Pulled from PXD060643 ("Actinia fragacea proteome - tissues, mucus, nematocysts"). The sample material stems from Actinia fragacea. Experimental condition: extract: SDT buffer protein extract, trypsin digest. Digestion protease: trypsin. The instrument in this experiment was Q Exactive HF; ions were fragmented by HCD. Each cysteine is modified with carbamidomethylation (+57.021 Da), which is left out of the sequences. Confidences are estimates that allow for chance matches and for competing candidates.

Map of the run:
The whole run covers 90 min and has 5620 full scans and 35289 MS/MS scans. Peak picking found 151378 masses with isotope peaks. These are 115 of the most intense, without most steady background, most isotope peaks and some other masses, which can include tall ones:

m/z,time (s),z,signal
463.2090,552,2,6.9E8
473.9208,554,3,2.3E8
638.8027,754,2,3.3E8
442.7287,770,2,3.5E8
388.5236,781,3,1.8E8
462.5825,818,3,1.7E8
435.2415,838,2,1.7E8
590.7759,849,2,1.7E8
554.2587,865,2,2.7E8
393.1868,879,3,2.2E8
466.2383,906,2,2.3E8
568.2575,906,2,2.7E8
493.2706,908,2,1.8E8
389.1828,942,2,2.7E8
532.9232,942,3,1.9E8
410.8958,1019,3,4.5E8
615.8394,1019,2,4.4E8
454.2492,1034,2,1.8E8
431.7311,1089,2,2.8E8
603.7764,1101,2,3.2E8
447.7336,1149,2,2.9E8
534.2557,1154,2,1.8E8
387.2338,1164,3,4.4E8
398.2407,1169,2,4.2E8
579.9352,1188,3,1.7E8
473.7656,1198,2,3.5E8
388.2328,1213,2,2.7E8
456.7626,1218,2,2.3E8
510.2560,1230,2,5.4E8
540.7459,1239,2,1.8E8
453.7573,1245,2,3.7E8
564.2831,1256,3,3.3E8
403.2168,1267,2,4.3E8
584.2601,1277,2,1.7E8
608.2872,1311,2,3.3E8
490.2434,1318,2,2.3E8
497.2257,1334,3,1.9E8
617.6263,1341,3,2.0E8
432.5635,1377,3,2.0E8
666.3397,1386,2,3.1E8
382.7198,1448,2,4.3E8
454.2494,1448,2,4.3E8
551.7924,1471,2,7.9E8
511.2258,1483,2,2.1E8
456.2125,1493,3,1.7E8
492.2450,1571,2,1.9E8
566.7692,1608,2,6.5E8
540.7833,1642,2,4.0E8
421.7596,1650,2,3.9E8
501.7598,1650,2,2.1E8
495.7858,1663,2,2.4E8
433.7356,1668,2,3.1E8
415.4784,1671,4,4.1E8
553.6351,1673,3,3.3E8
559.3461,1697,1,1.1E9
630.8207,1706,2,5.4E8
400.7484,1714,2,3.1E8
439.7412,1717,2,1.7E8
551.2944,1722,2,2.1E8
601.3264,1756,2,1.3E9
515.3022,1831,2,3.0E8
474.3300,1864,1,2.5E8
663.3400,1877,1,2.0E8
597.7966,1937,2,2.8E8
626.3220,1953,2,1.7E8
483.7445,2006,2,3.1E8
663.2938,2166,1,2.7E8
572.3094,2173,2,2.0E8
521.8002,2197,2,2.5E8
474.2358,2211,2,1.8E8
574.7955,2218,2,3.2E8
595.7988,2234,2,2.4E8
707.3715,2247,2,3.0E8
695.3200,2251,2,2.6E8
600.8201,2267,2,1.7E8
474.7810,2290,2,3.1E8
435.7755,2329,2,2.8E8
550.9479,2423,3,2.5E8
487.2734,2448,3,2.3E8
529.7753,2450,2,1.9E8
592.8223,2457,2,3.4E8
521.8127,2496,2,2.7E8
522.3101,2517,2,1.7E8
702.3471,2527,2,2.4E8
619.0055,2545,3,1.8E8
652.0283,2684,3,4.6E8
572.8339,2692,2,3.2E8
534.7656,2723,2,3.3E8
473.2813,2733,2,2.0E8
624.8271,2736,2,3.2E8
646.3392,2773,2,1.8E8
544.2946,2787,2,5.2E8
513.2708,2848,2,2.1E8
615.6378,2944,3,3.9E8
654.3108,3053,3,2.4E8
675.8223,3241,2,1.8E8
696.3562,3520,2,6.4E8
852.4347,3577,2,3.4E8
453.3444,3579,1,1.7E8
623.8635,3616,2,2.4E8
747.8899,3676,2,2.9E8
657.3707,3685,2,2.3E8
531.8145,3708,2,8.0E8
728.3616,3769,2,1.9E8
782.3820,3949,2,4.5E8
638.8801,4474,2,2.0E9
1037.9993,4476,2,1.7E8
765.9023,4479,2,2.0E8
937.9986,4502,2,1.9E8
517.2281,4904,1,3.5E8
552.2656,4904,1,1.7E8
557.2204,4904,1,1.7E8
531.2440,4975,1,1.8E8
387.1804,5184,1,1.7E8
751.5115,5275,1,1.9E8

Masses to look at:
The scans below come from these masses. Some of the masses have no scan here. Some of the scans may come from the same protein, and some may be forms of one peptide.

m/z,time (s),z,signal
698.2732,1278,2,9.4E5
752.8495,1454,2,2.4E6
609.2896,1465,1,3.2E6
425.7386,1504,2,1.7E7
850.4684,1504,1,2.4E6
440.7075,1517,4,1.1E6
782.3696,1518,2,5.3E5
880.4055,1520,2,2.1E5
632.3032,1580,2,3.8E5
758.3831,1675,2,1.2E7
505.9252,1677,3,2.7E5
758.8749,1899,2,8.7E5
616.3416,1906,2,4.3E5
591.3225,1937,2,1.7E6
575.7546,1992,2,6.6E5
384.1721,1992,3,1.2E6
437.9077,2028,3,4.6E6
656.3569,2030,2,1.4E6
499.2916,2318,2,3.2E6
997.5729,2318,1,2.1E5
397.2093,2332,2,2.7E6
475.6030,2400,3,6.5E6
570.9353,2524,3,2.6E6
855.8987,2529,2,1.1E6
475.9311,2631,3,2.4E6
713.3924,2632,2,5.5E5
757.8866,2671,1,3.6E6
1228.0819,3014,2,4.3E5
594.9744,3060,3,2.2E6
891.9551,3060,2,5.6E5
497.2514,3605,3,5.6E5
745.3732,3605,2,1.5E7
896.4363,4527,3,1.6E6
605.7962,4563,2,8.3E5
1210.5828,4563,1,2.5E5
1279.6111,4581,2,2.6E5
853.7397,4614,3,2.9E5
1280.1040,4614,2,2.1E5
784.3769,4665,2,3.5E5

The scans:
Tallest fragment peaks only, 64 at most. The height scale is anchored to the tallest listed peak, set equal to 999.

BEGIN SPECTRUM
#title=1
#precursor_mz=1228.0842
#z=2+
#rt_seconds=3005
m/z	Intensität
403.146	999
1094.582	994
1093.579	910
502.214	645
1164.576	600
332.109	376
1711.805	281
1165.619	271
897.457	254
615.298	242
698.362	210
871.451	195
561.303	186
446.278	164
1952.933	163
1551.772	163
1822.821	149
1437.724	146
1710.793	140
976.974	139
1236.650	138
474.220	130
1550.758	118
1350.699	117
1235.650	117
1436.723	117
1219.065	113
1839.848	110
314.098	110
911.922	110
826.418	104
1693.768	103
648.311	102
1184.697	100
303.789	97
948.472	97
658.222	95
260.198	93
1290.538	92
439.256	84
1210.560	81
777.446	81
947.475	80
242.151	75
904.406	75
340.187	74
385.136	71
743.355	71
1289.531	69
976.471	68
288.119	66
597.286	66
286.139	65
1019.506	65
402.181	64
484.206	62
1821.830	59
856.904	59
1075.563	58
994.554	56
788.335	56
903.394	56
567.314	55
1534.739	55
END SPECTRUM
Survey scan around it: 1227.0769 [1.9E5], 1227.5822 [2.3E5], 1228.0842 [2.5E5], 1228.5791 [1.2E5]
Best hit: DTDAVLQCNSN(deam)AAPVAQHDWLK selected as M+1 - 0.75; alternatively DTDAVLQCN(deam)SNAAPVAQHDWLK selected as M+1 - 0.10
Explained peaks for the first candidate: int. LQ (242.151), y2 (260.198), int. DAV (286.139), int. TDA (288.119), b3-H2O (314.098), b3 (332.109), b4-H2O (385.136), int. LQC (402.181), b4 (403.146), y3 (446.278), a5 (474.220), b5-H2O (484.206), b5 (502.214), y4 (561.303), b6-H2O (597.286), b6 (615.298), int. PVAQHD (648.311), y5 (698.362), b7 (743.355), y6 (826.418), y7 (897.457), b8 (903.394), b8 M+1 (904.406), y16-NH3++ (911.922), y17++ (976.974), y9-H2O (1075.563), y9 (1093.579), y9 M+1 (1094.582), p-NH3++ (1219.065), y11 (1235.650), y11 M+1 (1236.650), b12 (1290.538), y12 (1350.699), y13 (1437.724), y14-NH3 (1534.739), y14 (1551.772), y15-H2O (1693.768), y15 (1711.805), y16-H2O (1821.830), y16-NH3 (1822.821), y16 (1839.848), y17 (1952.933)

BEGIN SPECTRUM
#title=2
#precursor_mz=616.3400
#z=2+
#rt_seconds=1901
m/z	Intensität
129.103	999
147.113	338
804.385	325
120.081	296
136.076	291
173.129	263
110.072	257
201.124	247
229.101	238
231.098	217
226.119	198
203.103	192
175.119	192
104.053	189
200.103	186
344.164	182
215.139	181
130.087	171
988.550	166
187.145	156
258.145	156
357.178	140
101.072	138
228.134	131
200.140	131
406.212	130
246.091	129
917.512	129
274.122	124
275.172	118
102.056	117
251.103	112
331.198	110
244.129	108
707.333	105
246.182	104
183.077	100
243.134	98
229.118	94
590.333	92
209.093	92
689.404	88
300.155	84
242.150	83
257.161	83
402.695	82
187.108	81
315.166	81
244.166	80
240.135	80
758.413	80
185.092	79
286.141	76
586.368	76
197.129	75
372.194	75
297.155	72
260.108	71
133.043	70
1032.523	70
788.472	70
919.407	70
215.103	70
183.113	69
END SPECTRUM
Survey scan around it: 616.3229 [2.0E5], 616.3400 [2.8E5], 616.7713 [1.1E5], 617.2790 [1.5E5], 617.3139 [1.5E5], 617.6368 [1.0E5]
Best hit: DKAEVVALMQK - 0.99
Explained peaks: imm Q (101.072), imm E (102.056), imm M (104.053), y1-H2O (129.103), y1-NH3 (130.087), y1 (147.113), b2-H2O (226.119), b2 (244.129), y2-H2O (257.161), y2-NH3 (258.145), y2 (275.172), b3-H2O (297.155), int. AEV (300.155), b3 (315.166), y3 (406.212), y5 (590.333), y6 (689.404), y7 (788.472), y8 (917.512), y9 (988.550)

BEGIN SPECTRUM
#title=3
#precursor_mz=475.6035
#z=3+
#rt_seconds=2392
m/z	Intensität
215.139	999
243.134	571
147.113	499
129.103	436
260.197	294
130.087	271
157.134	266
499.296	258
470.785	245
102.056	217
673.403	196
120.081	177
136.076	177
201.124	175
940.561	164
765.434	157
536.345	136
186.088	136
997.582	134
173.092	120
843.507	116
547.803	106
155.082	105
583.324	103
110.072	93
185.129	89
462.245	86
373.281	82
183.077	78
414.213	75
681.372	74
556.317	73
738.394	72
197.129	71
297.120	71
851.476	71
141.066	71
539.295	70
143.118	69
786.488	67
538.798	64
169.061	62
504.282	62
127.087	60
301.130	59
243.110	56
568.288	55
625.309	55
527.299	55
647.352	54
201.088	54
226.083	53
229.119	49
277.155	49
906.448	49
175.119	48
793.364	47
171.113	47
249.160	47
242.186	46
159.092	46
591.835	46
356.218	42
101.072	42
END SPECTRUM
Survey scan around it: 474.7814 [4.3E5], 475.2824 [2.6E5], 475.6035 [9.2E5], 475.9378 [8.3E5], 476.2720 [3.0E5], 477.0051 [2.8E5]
Best hit: LEANGPGLHYILK - 0.99
Explained peaks: imm E (102.056), imm H (110.072), int. GP-CO (127.087), y1-H2O (129.103), y1-NH3 (130.087), imm Y (136.076), int. GL-CO (143.118), y1 (147.113), int. GP (155.082), int. GL (171.113), int. EA-CO (173.092), int. EA-H2O (183.077), int. AN (186.088), int. EA (201.088), a2 (215.139), y2-H2O (242.186), int. ANG (243.110), b2 (243.134), int. YI-CO (249.160), y2 (260.197), int. YI (277.155), int. HY (301.130), y3 (373.281), int. LHY (414.213), y8++ (470.785), y9++ (499.296), int. LHYI (527.299), y4 (536.345), y10-NH3++ (547.803), y10++ (556.317), int. PGLHY (568.288), y11-NH3++ (583.324), y11++ (591.835), y12-H2O++ (647.352), y5 (673.403), int. PGLHYI (681.372), y6 (786.488), y7 (843.507), y8 (940.561), y9 (997.582)

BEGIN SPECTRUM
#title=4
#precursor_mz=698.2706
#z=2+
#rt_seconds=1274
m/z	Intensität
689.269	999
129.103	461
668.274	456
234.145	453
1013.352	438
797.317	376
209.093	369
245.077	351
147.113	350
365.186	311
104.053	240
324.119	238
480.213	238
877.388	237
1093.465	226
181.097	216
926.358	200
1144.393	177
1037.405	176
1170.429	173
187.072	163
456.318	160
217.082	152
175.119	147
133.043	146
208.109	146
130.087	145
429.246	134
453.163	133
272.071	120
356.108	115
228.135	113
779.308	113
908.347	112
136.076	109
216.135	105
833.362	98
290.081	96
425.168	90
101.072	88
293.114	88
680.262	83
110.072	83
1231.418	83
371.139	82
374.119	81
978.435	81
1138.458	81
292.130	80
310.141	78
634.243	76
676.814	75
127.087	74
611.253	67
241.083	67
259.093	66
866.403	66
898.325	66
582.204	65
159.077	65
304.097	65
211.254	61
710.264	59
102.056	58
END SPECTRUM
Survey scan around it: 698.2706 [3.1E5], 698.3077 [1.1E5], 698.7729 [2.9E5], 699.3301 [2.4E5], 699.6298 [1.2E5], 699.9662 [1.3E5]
Best hit: QPDEEEGMDMSK - 0.90
Explained peaks: a1 (101.072), imm E (102.056), imm M (104.053), y1-H2O (129.103), y1-NH3 (130.087), y1 (147.113), int. EG-CO (159.077), int. EG (187.072), b2-H2O (208.109), b2-NH3 (209.093), y2-H2O (216.135), int. DE-CO (217.082), y2 (234.145), int. EE-H2O (241.083), int. DE (245.077), int. EE (259.093), int. GMD (304.097), b3-NH3 (324.119), int. DEE-H2O (356.108), y3 (365.186), int. DEE (374.119), b4-NH3 (453.163), y4 (480.213), b5-NH3 (582.204), y5 (611.253), y11++ (634.243), y6 (668.274), p-H2O++ (689.269), b6-H2O (710.264), y7-H2O (779.308), y7 (797.317), b8-H2O (898.325), y8-H2O (908.347), y8 (926.358), b9-H2O (1013.352), b10-H2O (1144.393), y10 (1170.429), b11-H2O (1231.418)

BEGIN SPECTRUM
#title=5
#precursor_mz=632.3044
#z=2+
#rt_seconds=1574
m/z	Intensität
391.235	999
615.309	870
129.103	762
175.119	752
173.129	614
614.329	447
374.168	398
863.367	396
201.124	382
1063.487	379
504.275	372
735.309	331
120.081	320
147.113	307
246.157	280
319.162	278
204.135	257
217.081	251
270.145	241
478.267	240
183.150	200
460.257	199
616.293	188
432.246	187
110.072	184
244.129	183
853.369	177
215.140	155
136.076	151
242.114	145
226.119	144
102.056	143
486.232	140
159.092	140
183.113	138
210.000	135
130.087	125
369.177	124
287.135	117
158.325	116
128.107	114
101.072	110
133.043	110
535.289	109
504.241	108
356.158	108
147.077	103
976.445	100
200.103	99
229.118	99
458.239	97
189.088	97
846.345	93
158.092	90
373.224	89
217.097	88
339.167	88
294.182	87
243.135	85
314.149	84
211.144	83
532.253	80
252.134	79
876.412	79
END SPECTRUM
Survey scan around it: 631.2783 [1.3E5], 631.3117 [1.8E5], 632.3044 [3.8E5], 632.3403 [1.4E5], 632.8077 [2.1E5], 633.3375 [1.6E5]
Best hit: VTSIQNEMDAR - 0.99
Explained peaks: imm Q (101.072), imm E (102.056), y1-NH3 (158.092), a2 (173.129), y1 (175.119), b2-H2O (183.113), b2 (201.124), y2 (246.157), b3-H2O (270.145), y9++ (532.253), y6 (735.309), y7-NH3 (846.345), y7 (863.367), y8 (976.445), y9 (1063.487)

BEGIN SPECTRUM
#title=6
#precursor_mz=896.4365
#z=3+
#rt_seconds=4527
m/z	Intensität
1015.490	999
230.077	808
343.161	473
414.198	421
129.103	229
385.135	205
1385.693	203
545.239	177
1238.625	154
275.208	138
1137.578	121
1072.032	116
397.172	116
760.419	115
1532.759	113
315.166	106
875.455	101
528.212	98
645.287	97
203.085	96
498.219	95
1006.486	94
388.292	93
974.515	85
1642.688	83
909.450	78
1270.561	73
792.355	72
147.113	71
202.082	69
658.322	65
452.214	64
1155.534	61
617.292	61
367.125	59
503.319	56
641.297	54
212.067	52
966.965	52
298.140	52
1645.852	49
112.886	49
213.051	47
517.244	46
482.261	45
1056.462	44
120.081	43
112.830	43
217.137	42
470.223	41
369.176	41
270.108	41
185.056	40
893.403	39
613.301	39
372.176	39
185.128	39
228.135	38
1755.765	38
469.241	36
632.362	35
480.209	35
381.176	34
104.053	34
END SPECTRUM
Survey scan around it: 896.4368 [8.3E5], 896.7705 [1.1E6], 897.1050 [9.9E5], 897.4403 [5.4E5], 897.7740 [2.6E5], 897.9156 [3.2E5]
Best hit: DNIAMLPN(deam)GDLFFTYVDQEDIKK - 0.98
Explained peaks: imm M (104.053), imm F (120.081), y1-H2O (129.103), y1 (147.113), int. IA (185.128), a2 (202.082), int. AM (203.085), b2-H2O (212.067), b2-NH3 (213.051), int. NI (228.135), b2 (230.077), int. PN(deam)G (270.108), y2 (275.208), a3 (315.166), b3 (343.161), int. PN(deam)GD (385.135), y3 (388.292), b4-NH3 (397.172), b4 (414.198), int. PN(deam)GDL (498.219), y4 (503.319), a5 (517.244), b5-NH3 (528.212), b5 (545.239), y5 (632.362), b6-NH3 (641.297), int. PN(deam)GDLF (645.287), b6 (658.322), y6 (760.419), y15++ (909.450), y16++ (966.965), y8 (974.515), y17-H2O++ (1006.486), y17++ (1015.490), y18++ (1072.032), y9 (1137.578), b11 (1155.534), y10 (1238.625), y11 (1385.693), y12 (1532.759), y13 (1645.852)

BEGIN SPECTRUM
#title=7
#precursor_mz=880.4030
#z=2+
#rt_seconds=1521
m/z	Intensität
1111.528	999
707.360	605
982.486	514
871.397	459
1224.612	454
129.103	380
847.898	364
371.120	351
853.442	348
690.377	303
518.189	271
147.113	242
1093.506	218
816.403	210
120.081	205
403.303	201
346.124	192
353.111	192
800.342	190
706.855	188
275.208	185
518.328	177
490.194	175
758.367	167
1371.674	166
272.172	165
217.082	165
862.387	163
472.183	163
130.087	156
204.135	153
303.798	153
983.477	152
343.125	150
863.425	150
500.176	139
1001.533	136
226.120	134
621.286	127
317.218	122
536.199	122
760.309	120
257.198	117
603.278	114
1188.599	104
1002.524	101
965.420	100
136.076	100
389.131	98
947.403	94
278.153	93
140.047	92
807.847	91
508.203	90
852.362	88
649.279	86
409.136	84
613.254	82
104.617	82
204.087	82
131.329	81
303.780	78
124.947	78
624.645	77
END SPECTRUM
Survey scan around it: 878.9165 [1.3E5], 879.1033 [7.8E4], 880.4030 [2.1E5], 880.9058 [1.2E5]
Best hit: EDGSFIEEYGDDKKK - 0.99
Explained peaks: imm F (120.081), y1-H2O (129.103), y1-NH3 (130.087), imm Y (136.076), y1 (147.113), a2 (217.082), y2-H2O (257.198), y2 (275.208), b4-H2O (371.120), b4 (389.131), y3 (403.303), a5 (508.203), b5-H2O (518.189), y4 (518.328), b5 (536.199), a6 (621.286), b6 (649.279), y6 (690.377), y13++ (758.367), b7-H2O (760.309), y7 (853.442), p-H2O++ (871.397), y8 (982.486), y9-H2O (1093.506), y9 (1111.528), y10 (1224.612), y11 (1371.674)

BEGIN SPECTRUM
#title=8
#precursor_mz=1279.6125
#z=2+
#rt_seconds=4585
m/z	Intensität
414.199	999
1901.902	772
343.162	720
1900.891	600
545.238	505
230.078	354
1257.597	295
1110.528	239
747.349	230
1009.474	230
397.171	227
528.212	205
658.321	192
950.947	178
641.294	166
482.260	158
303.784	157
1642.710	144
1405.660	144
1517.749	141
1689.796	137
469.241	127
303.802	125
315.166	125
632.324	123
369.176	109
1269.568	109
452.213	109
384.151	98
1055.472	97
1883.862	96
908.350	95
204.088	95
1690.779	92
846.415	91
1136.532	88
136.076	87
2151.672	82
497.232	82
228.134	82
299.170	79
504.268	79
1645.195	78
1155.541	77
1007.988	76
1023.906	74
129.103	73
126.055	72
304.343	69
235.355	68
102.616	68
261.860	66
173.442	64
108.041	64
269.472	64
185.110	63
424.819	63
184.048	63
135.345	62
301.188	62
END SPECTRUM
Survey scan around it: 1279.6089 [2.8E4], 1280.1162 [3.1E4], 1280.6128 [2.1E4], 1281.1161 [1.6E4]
Compared with scan 6, this peptide measures about 129.08 Da lighter. The peaks in common include scan 6's b2, b3, b4, b5 and b6. Moved by the same mass, divided by the ion's charge: scan 6's y17++ to 950.947 (y16++ here).
Best hit: DNIAMLPNGDLFFTYVDQEDIK - 0.99
Explained peaks: y1-H2O (129.103), imm Y (136.076), int. NI (228.134), b2 (230.078), int. NIA (299.170), a3 (315.166), b3 (343.162), int. PNGD (384.151), b4-NH3 (397.171), b4 (414.199), int. PNGDL (497.232), y4 (504.268), b5-NH3 (528.212), b5 (545.238), y5 (632.324), b6-NH3 (641.294), b6 (658.321), y6 (747.349), y7 (846.415), y16++ (950.947), y8 (1009.474), y9 (1110.528), b11-H2O (1136.532), y10 (1257.597), y12 (1517.749), y14 (1689.796), y16-NH3 (1883.862), y16 (1900.891), y16 M+1 (1901.902)

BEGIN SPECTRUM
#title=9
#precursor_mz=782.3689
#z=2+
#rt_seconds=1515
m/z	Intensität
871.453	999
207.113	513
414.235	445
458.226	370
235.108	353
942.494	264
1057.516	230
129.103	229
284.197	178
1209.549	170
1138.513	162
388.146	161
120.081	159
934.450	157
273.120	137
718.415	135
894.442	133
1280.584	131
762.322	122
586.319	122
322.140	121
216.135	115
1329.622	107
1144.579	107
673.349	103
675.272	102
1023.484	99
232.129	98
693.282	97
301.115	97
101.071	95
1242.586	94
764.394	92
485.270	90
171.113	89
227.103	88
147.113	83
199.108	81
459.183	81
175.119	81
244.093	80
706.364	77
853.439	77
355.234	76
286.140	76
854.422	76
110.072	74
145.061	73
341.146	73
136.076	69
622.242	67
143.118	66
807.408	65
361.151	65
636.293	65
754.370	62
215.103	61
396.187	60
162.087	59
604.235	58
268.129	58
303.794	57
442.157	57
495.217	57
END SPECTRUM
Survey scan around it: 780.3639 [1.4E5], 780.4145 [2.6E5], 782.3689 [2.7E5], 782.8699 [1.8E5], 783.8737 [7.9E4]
Best hit: SFSGQDAPTSKPENV - 0.99
Explained peaks: imm Q (101.071), imm F (120.081), int. SG (145.061), int. PT-CO (171.113), int. PT (199.108), a2 (207.113), y2-NH3 (215.103), int. SK (216.135), int. PE (227.103), y2 (232.129), b2 (235.108), int. QD (244.093), int. PTS-H2O (268.129), int. SGQ (273.120), int. PTS (286.140), int. GQD (301.115), b3 (322.140), int. PEN (341.146), b4-H2O (361.151), int. SGQD (388.146), int. PTSK (414.235), y4 (458.226), y5 (586.319), b6-H2O (604.235), b6 (622.242), y6 (673.349), b7-H2O (675.272), b7 (693.282), y8-H2O (853.439), y8-NH3 (854.422), y8 (871.453), y9 (942.494), y10 (1057.516), y12 (1242.586), y13 (1329.622)

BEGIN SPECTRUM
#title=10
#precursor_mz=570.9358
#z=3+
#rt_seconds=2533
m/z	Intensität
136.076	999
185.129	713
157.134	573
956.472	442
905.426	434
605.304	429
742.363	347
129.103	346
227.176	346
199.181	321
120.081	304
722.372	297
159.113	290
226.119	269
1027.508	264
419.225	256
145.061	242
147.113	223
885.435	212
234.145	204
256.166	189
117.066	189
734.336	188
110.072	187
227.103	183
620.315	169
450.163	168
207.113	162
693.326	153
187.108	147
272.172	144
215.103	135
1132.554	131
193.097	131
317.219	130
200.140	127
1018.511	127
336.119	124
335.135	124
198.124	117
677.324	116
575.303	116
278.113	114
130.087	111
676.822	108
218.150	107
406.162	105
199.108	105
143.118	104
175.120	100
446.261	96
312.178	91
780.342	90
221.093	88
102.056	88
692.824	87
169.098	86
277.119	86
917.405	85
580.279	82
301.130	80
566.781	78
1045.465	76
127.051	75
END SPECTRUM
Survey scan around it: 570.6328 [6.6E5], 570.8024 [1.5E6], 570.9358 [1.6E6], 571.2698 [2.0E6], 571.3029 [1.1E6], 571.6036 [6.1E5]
Best hit: GSVDGYNIYHWGQSK - 0.99
Explained peaks: imm H (110.072), a2 (117.066), b2-H2O (127.051), y1-H2O (129.103), y1-NH3 (130.087), imm Y (136.076), b2 (145.061), y1 (147.113), b3-H2O (226.119), y2 (234.145), int. GYN (335.135), int. DGY (336.119), y4 (419.225), int. DGYN (450.163), y9++ (566.781), y5 (605.304), y11++ (676.822), y11++ M+1 (677.324), y12++ (734.336), y6 (742.363), y7 (905.426), y8 (1018.511), y9 (1132.554)

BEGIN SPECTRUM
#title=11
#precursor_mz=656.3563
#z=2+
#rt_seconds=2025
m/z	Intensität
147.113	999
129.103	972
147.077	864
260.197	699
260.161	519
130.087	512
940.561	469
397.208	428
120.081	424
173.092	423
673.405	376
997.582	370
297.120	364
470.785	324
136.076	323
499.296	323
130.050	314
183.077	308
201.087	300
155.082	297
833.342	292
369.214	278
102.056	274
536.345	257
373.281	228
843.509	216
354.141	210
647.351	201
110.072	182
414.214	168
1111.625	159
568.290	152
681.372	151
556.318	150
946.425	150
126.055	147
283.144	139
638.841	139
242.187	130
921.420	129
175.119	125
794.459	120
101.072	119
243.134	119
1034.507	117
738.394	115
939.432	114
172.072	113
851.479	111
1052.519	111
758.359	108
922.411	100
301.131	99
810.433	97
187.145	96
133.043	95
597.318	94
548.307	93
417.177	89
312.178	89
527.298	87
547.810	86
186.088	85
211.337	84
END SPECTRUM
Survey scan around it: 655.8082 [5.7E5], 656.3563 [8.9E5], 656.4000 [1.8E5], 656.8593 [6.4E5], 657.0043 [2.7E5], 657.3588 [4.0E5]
Compared with scan 3, this peptide measures about 113.09 Da lighter. The peaks in common include that scan's y4, y5, y7, y8, y8++, y9, y9++ and y10++.
Best hit: EANGPGLHYILK - 0.99
Explained peaks: a1 (102.056), imm H (110.072), y1-H2O (129.103), y1-NH3 (130.087), imm Y (136.076), y1 (147.113), int. GP (155.082), int. NG (172.072), a2 (173.092), b2-H2O (183.077), int. AN (186.088), b2 (201.087), y2-H2O (242.187), y2 (260.197), b3-H2O (297.120), int. HY (301.131), b4-H2O (354.141), y3 (373.281), int. LHY (414.214), y8++ (470.785), y9++ (499.296), int. LHYI (527.298), y4 (536.345), y10++ (556.318), int. PGLHY (568.290), p-H2O++ (647.351), y5 (673.405), int. PGLHYI (681.372), b8-H2O (758.359), y7 (843.509), b9-H2O (921.420), b9-NH3 (922.411), b9 (939.432), y8 (940.561), y9 (997.582), b10-H2O (1034.507), b10 (1052.519), y10 (1111.625)

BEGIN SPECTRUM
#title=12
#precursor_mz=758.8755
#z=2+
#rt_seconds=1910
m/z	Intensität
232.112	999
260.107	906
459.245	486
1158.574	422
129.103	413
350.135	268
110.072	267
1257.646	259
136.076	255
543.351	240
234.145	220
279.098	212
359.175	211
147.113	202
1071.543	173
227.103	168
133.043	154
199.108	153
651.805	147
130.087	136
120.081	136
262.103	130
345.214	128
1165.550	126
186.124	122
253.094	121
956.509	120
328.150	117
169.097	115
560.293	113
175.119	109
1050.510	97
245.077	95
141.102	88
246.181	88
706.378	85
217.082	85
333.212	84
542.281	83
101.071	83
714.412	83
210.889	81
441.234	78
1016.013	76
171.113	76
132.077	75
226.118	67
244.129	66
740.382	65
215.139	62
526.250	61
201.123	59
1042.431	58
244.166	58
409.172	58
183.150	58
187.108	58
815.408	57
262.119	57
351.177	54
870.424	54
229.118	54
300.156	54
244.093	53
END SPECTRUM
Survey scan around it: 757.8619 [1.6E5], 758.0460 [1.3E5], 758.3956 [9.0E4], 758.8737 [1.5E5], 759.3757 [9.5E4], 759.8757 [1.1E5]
Best hit: CVVSN(deam)NQGNPLVSK - 0.95
Explained peaks: imm Q (101.071), y1-H2O (129.103), y1-NH3 (130.087), a1 (133.043), y1 (147.113), int. VS-H2O (169.097), int. VS (187.108), a2 (232.112), y2 (234.145), b2 (260.107), y3 (333.212), b3 (359.175), y5 (543.351), y7 (714.412), y9 (956.509), y10 (1071.543), y11 (1158.574), y12 (1257.646)

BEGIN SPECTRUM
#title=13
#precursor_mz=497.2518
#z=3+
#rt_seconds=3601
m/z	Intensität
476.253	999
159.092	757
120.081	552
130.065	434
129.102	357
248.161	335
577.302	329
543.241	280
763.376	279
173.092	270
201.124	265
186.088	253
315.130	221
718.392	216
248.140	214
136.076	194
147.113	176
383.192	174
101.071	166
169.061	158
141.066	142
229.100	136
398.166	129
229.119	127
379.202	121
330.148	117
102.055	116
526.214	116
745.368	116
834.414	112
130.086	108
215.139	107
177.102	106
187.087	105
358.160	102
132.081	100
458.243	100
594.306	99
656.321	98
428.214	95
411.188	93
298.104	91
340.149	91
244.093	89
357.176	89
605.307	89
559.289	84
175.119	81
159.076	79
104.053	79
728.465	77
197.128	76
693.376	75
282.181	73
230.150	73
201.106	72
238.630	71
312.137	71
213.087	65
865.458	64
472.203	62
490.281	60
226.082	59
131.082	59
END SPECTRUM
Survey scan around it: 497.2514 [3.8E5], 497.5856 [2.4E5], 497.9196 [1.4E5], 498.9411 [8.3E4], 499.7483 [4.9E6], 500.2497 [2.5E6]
Best hit: ANELDIAWTPMTK - 0.99
Explained peaks: imm E (102.055), imm M (104.053), y1-H2O (129.102), y1-NH3 (130.086), y1 (147.113), imm W (159.092), b2-NH3 (169.061), b2 (186.088), int. PM-CO (201.106), int. LD-CO (201.124), int. NE-H2O (226.082), int. PM (229.100), int. LD (229.119), y2-H2O (230.150), y4++ (238.630), int. NE (244.093), y2 (248.161), b3-NH3 (298.104), int. TPM-H2O (312.137), b3 (315.130), int. TPM (330.148), int. ELD-H2O (340.149), int. NEL (357.176), int. ELD (358.160), y3 (379.202), b4-NH3 (411.188), b4 (428.214), y4-H2O (458.243), int. NELD (472.203), y4 (476.253), b5-NH3 (526.214), b5 (543.241), y5-H2O (559.289), y5 (577.302), b6 (656.321), y6-H2O (745.368), y6 (763.376), y7 (834.414)

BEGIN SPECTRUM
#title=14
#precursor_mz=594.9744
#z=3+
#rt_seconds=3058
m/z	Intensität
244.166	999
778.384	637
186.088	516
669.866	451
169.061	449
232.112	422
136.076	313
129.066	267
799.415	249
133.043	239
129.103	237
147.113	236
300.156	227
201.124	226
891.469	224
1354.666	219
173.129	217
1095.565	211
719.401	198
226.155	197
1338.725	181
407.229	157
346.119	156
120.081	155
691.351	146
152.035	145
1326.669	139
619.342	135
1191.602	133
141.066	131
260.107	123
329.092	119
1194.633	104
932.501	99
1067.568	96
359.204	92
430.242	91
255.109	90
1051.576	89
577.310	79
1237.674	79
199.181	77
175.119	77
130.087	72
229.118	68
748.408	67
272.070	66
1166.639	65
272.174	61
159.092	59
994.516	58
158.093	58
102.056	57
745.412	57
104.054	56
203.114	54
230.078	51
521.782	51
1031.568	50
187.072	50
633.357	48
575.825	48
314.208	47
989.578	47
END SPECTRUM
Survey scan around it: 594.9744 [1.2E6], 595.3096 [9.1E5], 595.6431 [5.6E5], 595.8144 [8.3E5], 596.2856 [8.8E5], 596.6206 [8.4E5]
Best hit: GQCVTSVFRPLM(ox)FPK - 0.99
Explained peaks: imm M (104.054), imm F (120.081), y1-H2O (129.103), y1-NH3 (130.087), imm C(cam) (133.043), y1 (147.113), a2 (158.093), b2-NH3 (169.061), int. VT-CO (173.129), b2 (186.088), int. VT (201.124), y2-H2O (226.155), int. CV-CO (232.112), y2 (244.166), int. CV (260.107), b3-NH3 (329.092), b3 (346.119), y9++ (575.825), y10++ (619.342), y11++ (669.866), y12++ (719.401), y6 (748.408), y13++ (799.415), y8 (1051.576), y10 (1237.674), y11 (1338.725)

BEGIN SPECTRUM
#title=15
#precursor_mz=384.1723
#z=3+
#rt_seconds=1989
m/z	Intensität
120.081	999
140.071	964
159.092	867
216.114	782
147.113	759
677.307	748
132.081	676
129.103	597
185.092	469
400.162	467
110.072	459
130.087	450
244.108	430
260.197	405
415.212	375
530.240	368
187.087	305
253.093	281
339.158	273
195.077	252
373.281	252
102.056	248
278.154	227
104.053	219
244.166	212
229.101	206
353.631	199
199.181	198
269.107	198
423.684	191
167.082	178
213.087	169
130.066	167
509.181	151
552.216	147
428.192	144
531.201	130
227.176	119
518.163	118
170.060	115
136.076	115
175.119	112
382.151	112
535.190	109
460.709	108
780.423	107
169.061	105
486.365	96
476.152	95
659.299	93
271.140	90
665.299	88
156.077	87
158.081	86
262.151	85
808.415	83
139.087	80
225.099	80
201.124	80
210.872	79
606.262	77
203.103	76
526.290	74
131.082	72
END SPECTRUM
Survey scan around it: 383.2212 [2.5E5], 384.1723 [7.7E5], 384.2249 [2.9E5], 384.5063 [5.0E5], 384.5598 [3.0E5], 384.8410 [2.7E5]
Best hit: ETGWFDHMK - 0.99
Explained peaks: a1 (102.056), imm M (104.053), imm H (110.072), imm F (120.081), y1-H2O (129.103), y1-NH3 (130.087), y1 (147.113), imm W (159.092), a2 (203.103), b2-H2O (213.087), y2 (278.154), y5++ (339.158), int. FDH (400.162), y3 (415.212), y6-NH3++ (423.684), y7++ (460.709), y4 (530.240), int. FDHM (531.201), y5-H2O (659.299), y5 (677.307)

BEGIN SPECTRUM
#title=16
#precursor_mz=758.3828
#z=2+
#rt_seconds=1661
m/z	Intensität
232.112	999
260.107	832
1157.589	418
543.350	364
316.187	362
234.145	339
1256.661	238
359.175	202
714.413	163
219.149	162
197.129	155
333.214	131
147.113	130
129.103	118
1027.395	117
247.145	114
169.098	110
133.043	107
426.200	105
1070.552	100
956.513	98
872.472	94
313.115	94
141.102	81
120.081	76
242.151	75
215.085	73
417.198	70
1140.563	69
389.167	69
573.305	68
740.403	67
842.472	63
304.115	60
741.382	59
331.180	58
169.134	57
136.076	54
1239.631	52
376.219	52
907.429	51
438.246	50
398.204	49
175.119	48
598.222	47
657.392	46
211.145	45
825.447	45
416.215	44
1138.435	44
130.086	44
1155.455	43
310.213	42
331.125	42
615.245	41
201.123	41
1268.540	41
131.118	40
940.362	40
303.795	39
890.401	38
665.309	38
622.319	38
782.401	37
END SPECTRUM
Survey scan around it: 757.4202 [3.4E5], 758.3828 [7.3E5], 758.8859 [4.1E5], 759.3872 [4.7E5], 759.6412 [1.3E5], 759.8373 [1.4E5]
Against scan 12, the neutral mass is about 0.99 Da lighter. The peaks in common include scan 12's b2, b3, y1, y2, y3, y5, y7 and y9. Shifted by that mass: scan 12's y10 to 1070.552, y11 to 1157.589, y12 to 1256.661.
Best hit: CVVSNNQGNPLVSK - 0.99
Explained peaks: y1-H2O (129.103), y1-NH3 (130.086), a1 (133.043), y1 (147.113), int. PL (211.145), a2 (232.112), y2 (234.145), b2 (260.107), int. PLV (310.213), y3-NH3 (316.187), a3 (331.180), y3 (333.214), b3 (359.175), y5 (543.350), y6 (657.392), y7 (714.413), y8-NH3 (825.447), y8 (842.472), y9 (956.513), y10 (1070.552), y11-NH3 (1140.563), y11 (1157.589), y12-NH3 (1239.631), y12 (1256.661)

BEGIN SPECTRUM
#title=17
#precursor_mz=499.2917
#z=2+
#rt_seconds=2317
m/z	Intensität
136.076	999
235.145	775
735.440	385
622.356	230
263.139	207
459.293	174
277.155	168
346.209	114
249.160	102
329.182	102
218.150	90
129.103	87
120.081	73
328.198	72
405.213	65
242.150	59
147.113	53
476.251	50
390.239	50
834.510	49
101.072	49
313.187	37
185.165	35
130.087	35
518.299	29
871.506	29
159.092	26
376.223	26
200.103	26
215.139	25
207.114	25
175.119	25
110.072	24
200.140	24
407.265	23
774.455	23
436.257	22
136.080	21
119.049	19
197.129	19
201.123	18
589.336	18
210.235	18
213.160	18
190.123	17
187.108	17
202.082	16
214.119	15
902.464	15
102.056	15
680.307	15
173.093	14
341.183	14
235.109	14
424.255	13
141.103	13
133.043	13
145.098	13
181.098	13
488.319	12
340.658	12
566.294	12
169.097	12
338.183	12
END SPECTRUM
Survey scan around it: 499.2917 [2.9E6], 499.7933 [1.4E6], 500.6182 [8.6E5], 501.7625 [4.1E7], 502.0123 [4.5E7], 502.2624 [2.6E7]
Best hit: YVIYLQAK - 0.99
Explained peaks: imm Q (101.072), y1-H2O (129.103), y1-NH3 (130.087), imm Y (136.076), y1 (147.113), int. VI-CO (185.165), int. QA (200.103), y2-H2O (200.140), y2-NH3 (201.123), int. VI (213.160), y2 (218.150), a2 (235.145), int. LQ (242.150), int. IY-CO (249.160), b2 (263.139), int. IY (277.155), int. LQA (313.187), y3-H2O (328.198), y3-NH3 (329.182), y3 (346.209), b3 (376.223), int. IYL (390.239), int. YLQ (405.213), y4 (459.293), int. YLQA (476.251), int. IYLQ (518.299), y5 (622.356), y6 (735.440), y7 (834.510)

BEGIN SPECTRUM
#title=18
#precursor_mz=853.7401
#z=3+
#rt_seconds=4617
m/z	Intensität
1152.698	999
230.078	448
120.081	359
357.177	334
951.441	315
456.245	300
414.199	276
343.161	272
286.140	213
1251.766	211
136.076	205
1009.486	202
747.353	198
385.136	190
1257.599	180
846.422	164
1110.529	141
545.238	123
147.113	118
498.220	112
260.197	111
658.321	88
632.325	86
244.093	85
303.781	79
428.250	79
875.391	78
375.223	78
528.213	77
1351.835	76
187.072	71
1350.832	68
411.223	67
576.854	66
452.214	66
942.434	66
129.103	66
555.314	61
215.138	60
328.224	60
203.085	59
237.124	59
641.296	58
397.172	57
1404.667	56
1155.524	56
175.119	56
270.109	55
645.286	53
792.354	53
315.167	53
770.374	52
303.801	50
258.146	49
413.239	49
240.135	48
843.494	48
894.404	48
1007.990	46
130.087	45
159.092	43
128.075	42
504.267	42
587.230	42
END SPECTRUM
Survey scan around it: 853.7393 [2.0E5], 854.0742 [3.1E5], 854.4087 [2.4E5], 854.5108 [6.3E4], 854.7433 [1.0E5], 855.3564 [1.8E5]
Against scan 8, the neutral mass is about 0.99 Da heavier. Recurring here: that scan's b6, y4, y5, y6, y7, y8, y9 and y10. Moved by the same mass, divided by the ion's charge: that scan's y16++ to 951.441.
Best hit: DNIAMLPN(deam)GDLFFTYVDQEDIK - 0.90
Explained peaks: imm F (120.081), y1-H2O (129.103), y1-NH3 (130.087), imm Y (136.076), y1 (147.113), int. AM (203.085), b2 (230.078), int. DQ (244.093), y2 (260.197), int. PN(deam)G (270.109), int. GDL (286.140), a3 (315.167), b3 (343.161), y3 (375.223), int. PN(deam)GD (385.136), b4-NH3 (397.172), b4 (414.199), int. PN(deam)GDL (498.220), y4 (504.267), b5-NH3 (528.213), b5 (545.238), y5 (632.325), b6-NH3 (641.296), int. PN(deam)GDLF (645.286), b6 (658.321), y6 (747.353), y7 (846.422), y15-NH3++ (894.404), y16-H2O++ (942.434), y16++ (951.441), y17++ (1007.990), y8 (1009.486), y9 (1110.529), b11 (1155.524), y10 (1257.599), y11 (1404.667)

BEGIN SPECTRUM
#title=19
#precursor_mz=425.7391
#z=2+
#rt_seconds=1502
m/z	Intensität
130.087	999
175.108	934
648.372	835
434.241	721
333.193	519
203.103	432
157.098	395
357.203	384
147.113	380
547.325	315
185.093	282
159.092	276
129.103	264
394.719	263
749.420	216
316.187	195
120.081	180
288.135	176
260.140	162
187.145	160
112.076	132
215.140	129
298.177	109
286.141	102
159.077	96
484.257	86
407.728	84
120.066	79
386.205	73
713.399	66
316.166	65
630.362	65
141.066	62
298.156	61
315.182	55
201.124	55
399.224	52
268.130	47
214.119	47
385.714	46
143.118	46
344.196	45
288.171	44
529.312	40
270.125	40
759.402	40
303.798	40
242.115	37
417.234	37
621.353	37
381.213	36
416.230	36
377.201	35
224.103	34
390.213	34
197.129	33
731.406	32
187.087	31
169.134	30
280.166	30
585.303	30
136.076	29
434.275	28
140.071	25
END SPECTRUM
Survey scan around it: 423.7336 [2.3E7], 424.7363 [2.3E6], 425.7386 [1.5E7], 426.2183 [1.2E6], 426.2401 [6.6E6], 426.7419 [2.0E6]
Best hit: TTTITWK - 0.99
Explained peaks: y1-H2O (129.103), y1-NH3 (130.087), y1 (147.113), imm W (159.092), a2 (175.108), b2-H2O (185.093), int. TI-CO (187.145), int. TI-H2O (197.129), b2 (203.103), int. TI (215.140), int. TW-CO (260.140), int. TW-H2O (270.125), b3-H2O (286.141), int. TW (288.135), int. TTI-H2O (298.177), y2-H2O (315.182), y2-NH3 (316.166), int. TTI (316.187), y2 (333.193), b4-H2O (399.224), y3-H2O (416.230), b4 (417.234), y3 (434.241), y4-H2O (529.312), y4 (547.325), y5-H2O (630.362), y5 (648.372), y6-H2O (731.406), y6 (749.420)

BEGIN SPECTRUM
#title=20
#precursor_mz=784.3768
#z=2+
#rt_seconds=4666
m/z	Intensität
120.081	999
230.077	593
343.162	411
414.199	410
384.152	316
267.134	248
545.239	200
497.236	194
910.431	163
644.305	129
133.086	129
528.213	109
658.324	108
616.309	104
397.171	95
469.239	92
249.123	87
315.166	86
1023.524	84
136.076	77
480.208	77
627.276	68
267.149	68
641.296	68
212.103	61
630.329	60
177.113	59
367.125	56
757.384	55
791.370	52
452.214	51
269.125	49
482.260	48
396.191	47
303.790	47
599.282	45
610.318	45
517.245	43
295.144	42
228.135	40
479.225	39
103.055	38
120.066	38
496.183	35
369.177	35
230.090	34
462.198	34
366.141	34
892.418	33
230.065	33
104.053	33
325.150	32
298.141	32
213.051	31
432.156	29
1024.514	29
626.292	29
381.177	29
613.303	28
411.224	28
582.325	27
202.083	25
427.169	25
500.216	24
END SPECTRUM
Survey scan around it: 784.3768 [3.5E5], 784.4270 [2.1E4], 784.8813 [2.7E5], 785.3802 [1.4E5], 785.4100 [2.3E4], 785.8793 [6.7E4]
Relative to scan 8, this peptide measures about 990.47 Da lighter. Shared peaks include scan 8's b2, b3, b4, b5 and b6. Moved by the same mass: scan 8's y16 to 910.431 (y8 here).
Best hit: DNIAMLPNGDLFFT - 0.99
Explained peaks: imm M (104.053), y1 (120.066), imm F (120.081), a2 (202.083), int. PN (212.103), b2-NH3 (213.051), int. NI (228.135), b2 (230.077), y2-H2O (249.123), y2 (267.134), int. FF-CO (267.149), int. PNG (269.125), int. FF (295.144), a3 (315.166), b3-H2O (325.150), b3 (343.162), int. PNGD (384.152), b4-H2O (396.191), b4-NH3 (397.171), b4 (414.199), int. PNGDL (497.236), a5 (517.245), b5-NH3 (528.213), b5 (545.239), a6 (630.329), b6-NH3 (641.296), int. PNGDLF (644.305), b6 (658.324), y8-H2O (892.418), y8 (910.431), y9 (1023.524)

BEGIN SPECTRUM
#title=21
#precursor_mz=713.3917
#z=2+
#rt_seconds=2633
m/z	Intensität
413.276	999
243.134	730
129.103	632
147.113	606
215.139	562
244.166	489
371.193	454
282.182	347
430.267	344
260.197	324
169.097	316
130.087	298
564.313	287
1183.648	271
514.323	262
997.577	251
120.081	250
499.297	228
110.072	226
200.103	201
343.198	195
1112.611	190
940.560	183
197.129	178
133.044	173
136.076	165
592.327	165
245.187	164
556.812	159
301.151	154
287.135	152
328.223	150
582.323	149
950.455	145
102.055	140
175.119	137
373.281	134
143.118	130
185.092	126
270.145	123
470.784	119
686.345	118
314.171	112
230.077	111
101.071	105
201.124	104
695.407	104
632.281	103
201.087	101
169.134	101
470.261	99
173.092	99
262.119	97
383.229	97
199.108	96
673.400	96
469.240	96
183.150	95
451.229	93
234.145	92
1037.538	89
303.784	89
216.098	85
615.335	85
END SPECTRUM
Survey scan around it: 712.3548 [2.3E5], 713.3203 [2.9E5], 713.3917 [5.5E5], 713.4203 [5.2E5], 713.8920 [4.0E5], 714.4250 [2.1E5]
Against scan 3, the neutral mass is about 0.98 Da heavier. The peaks in common include scan 3's y1, y2, y3, y5, y8, y8++, y9 and y9++. Moved by the same mass, divided by the ion's charge: scan 3's y10++ to 556.812, y11++ to 592.327.
Best hit: LEAN(deam)GPGLHYILK - 0.99
Explained peaks: imm E (102.055), imm H (110.072), y1-H2O (129.103), y1-NH3 (130.087), imm Y (136.076), y1 (147.113), a2 (215.139), b2 (243.134), y2 (260.197), b3 (314.171), y3 (373.281), y8++ (470.784), y9++ (499.297), y10++ (556.812), y11++ (592.327), y5 (673.400), y8 (940.560), y9 (997.577), y10 (1112.611), y11 (1183.648)

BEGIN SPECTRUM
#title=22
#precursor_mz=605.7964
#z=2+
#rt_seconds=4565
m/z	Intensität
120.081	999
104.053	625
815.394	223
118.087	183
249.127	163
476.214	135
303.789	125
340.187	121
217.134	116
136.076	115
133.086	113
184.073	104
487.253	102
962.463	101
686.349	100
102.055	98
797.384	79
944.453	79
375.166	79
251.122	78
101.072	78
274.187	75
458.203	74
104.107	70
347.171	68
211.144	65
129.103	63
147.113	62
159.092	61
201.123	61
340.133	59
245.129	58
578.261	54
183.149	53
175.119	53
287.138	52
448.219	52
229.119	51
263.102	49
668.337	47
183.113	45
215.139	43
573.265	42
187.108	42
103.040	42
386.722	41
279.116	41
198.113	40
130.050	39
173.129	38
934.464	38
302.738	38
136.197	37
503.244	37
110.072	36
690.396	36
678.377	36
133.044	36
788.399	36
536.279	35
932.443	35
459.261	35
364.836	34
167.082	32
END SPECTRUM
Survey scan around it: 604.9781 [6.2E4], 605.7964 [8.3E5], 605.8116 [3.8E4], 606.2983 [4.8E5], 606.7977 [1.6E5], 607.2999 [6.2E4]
Best hit: TPGGYPLEFMV - 0.99
Explained peaks: imm E (102.055), imm M (104.053), y1 (118.087), imm F (120.081), imm Y (136.076), int. PL-CO (183.149), int. PL (211.144), y2 (249.127), int. FM-CO (251.122), int. FM (279.116), int. PLE (340.187), int. PGGY (375.166), a5 (448.219), b5-H2O (458.203), b5 (476.214), int. PLEF (487.253), b6 (573.265), b7-H2O (668.337), b7 (686.349), b8-H2O (797.384), b8 (815.394), a9 (934.464), b9-H2O (944.453), b9 (962.463)

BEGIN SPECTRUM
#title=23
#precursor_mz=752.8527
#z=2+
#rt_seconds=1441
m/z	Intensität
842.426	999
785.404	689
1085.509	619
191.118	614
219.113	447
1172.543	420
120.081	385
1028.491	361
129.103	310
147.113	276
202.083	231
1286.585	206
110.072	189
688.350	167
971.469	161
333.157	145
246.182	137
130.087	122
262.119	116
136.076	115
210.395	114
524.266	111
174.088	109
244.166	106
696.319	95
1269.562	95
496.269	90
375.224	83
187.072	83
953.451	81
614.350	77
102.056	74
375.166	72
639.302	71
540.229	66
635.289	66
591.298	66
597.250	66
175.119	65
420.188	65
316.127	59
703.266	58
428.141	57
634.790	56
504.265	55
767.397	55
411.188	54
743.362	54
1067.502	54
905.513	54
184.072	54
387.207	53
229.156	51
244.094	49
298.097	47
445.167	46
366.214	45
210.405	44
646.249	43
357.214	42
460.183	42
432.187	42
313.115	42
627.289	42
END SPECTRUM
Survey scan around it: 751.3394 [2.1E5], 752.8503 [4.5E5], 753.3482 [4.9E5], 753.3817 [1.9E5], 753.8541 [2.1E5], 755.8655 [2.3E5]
Best hit: AFNSGGEGPPSEEVK - 0.99
Explained peaks: imm E (102.056), imm F (120.081), y1-H2O (129.103), y1-NH3 (130.087), y1 (147.113), int. NS-CO (174.088), int. NS-H2O (184.072), int. GE (187.072), a2 (191.118), int. NS (202.083), b2 (219.113), y2-NH3 (229.156), int. GGE (244.094), y2 (246.182), int. FN (262.119), b3-NH3 (316.127), b3 (333.157), y3-H2O (357.214), y3 (375.224), int. PPSE (411.188), b4 (420.188), b5-NH3 (460.183), y4 (504.265), int. PPSEE (540.229), y5 (591.298), y13-H2O++ (634.790), y13-NH3++ (635.289), int. PPSEEV (639.302), b7-NH3 (646.249), y6 (688.350), b8-NH3 (703.266), y7-H2O (767.397), y7 (785.404), y8 (842.426), y9-H2O (953.451), y9 (971.469), y10 (1028.491), y11-H2O (1067.502), y11 (1085.509), y12 (1172.543), y13-NH3 (1269.562), y13 (1286.585)

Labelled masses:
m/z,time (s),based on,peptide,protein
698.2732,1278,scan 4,QPDEEEGMDMSK,Fibronectin type III domain-containing protein-like (A0A6P8GZP3)
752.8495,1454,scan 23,AFNSGGEGPPSEEVK,Fibronectin type III domain-containing protein-like (A0A6P8GZP3)
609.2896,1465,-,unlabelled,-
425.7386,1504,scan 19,TTTITWK,Fibronectin type III domain-containing protein-like (A0A6P8GZP3)
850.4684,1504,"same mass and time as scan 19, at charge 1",TTTITWK,Fibronectin type III domain-containing protein-like (A0A6P8GZP3)
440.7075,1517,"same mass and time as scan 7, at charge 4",EDGSFIEEYGDDKKK,Fibronectin type III domain-containing protein-like (A0A6P8GZP3)
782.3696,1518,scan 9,SFSGQDAPTSKPENV,Fibronectin type III domain-containing protein-like (A0A6P8GZP3)
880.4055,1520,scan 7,EDGSFIEEYGDDKKK,Fibronectin type III domain-containing protein-like (A0A6P8GZP3)
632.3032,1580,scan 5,VTSIQNEMDAR,Golgin subfamily A member 4-like isoform X1 (A0A6P8IP34)
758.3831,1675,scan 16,CVVSNNQGNPLVSK,Fibronectin type III domain-containing protein-like (A0A6P8GZP3)
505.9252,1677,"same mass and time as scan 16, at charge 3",CVVSNNQGNPLVSK,Fibronectin type III domain-containing protein-like (A0A6P8GZP3)
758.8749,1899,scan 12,CVVSN(deam)NQGNPLVSK,Fibronectin type III domain-containing protein-like (A0A6P8GZP3)
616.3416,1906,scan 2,DKAEVVALMQK,Golgin subfamily A member 4-like isoform X1 (A0A6P8IP34)
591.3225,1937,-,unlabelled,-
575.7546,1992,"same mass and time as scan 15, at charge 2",ETGWFDHMK,Fibronectin type III domain-containing protein-like (A0A6P8GZP3)
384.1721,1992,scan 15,ETGWFDHMK,Fibronectin type III domain-containing protein-like (A0A6P8GZP3)
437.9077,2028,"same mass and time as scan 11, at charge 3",EANGPGLHYILK,Fibronectin type III domain-containing protein-like (A0A6P8GZP3)
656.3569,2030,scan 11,EANGPGLHYILK,Fibronectin type III domain-containing protein-like (A0A6P8GZP3)
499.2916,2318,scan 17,YVIYLQAK,Fibronectin type III domain-containing protein-like (A0A6P8GZP3)
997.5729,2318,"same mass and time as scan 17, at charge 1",YVIYLQAK,Fibronectin type III domain-containing protein-like (A0A6P8GZP3)
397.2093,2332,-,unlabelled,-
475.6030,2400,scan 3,LEANGPGLHYILK,Fibronectin type III domain-containing protein-like (A0A6P8GZP3)
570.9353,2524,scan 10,GSVDGYNIYHWGQSK,Fibronectin type III domain-containing protein-like (A0A6P8GZP3)
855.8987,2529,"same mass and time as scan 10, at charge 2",GSVDGYNIYHWGQSK,Fibronectin type III domain-containing protein-like (A0A6P8GZP3)
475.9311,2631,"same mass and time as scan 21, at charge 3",LEAN(deam)GPGLHYILK,Fibronectin type III domain-containing protein-like (A0A6P8GZP3)
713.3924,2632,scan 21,LEAN(deam)GPGLHYILK,Fibronectin type III domain-containing protein-like (A0A6P8GZP3)
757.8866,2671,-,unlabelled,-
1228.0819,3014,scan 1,DTDAVLQCNSN(deam)AAPVAQHDWLK selected as M+1 (uncertain),Fibronectin type III domain-containing protein-like (A0A6P8GZP3)
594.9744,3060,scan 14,GQCVTSVFRPLM(ox)FPK,Fibronectin type III domain-containing protein-like (A0A6P8GZP3)
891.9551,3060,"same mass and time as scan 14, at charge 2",GQCVTSVFRPLM(ox)FPK,Fibronectin type III domain-containing protein-like (A0A6P8GZP3)
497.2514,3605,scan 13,ANELDIAWTPMTK,Fibronectin type III domain-containing protein-like (A0A6P8GZP3)
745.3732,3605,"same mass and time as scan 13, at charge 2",ANELDIAWTPMTK,Fibronectin type III domain-containing protein-like (A0A6P8GZP3)
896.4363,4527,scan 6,DNIAMLPN(deam)GDLFFTYVDQEDIKK,Fibronectin type III domain-containing protein-like (A0A6P8GZP3)
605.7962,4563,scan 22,TPGGYPLEFMV,Fibronectin type III domain-containing protein-like (A0A6P8GZP3)
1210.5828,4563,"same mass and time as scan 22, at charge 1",TPGGYPLEFMV,Fibronectin type III domain-containing protein-like (A0A6P8GZP3)
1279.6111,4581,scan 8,DNIAMLPNGDLFFTYVDQEDIK,Fibronectin type III domain-containing protein-like (A0A6P8GZP3)
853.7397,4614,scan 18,DNIAMLPN(deam)GDLFFTYVDQEDIK,Fibronectin type III domain-containing protein-like (A0A6P8GZP3)
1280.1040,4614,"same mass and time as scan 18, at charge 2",DNIAMLPN(deam)GDLFFTYVDQEDIK,Fibronectin type III domain-containing protein-like (A0A6P8GZP3)
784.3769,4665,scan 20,DNIAMLPNGDLFFT,Fibronectin type III domain-containing protein-like (A0A6P8GZP3)

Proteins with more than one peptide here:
- Scans 1, 3, 4, 6, 7, 8, 9, 10, 11, 12, 13, 14, 15, 16, 17, 18, 19, 20, 21, 22 and 23: 18 peptides of Fibronectin type III domain-containing protein-like (LOC116286544, A0A6P8GZP3, Actinia tenebrosa). These scans cover residues 180-202, 325-338, 456-477, 646-652, 723-737, 746-771, 829-843, 865-879, 926-940, 1022-1029, 1075-1085, 1098-1106, 1207-1218 and 1255-1269 of its 1283 residues.
- Scans 2 and 5: 2 peptides of Golgin subfamily A member 4-like isoform X1 (LOC116302960, A0A6P8IP34, Actinia tenebrosa). These scans cover residues 442-452 and 1214-1224 of its 2347 residues.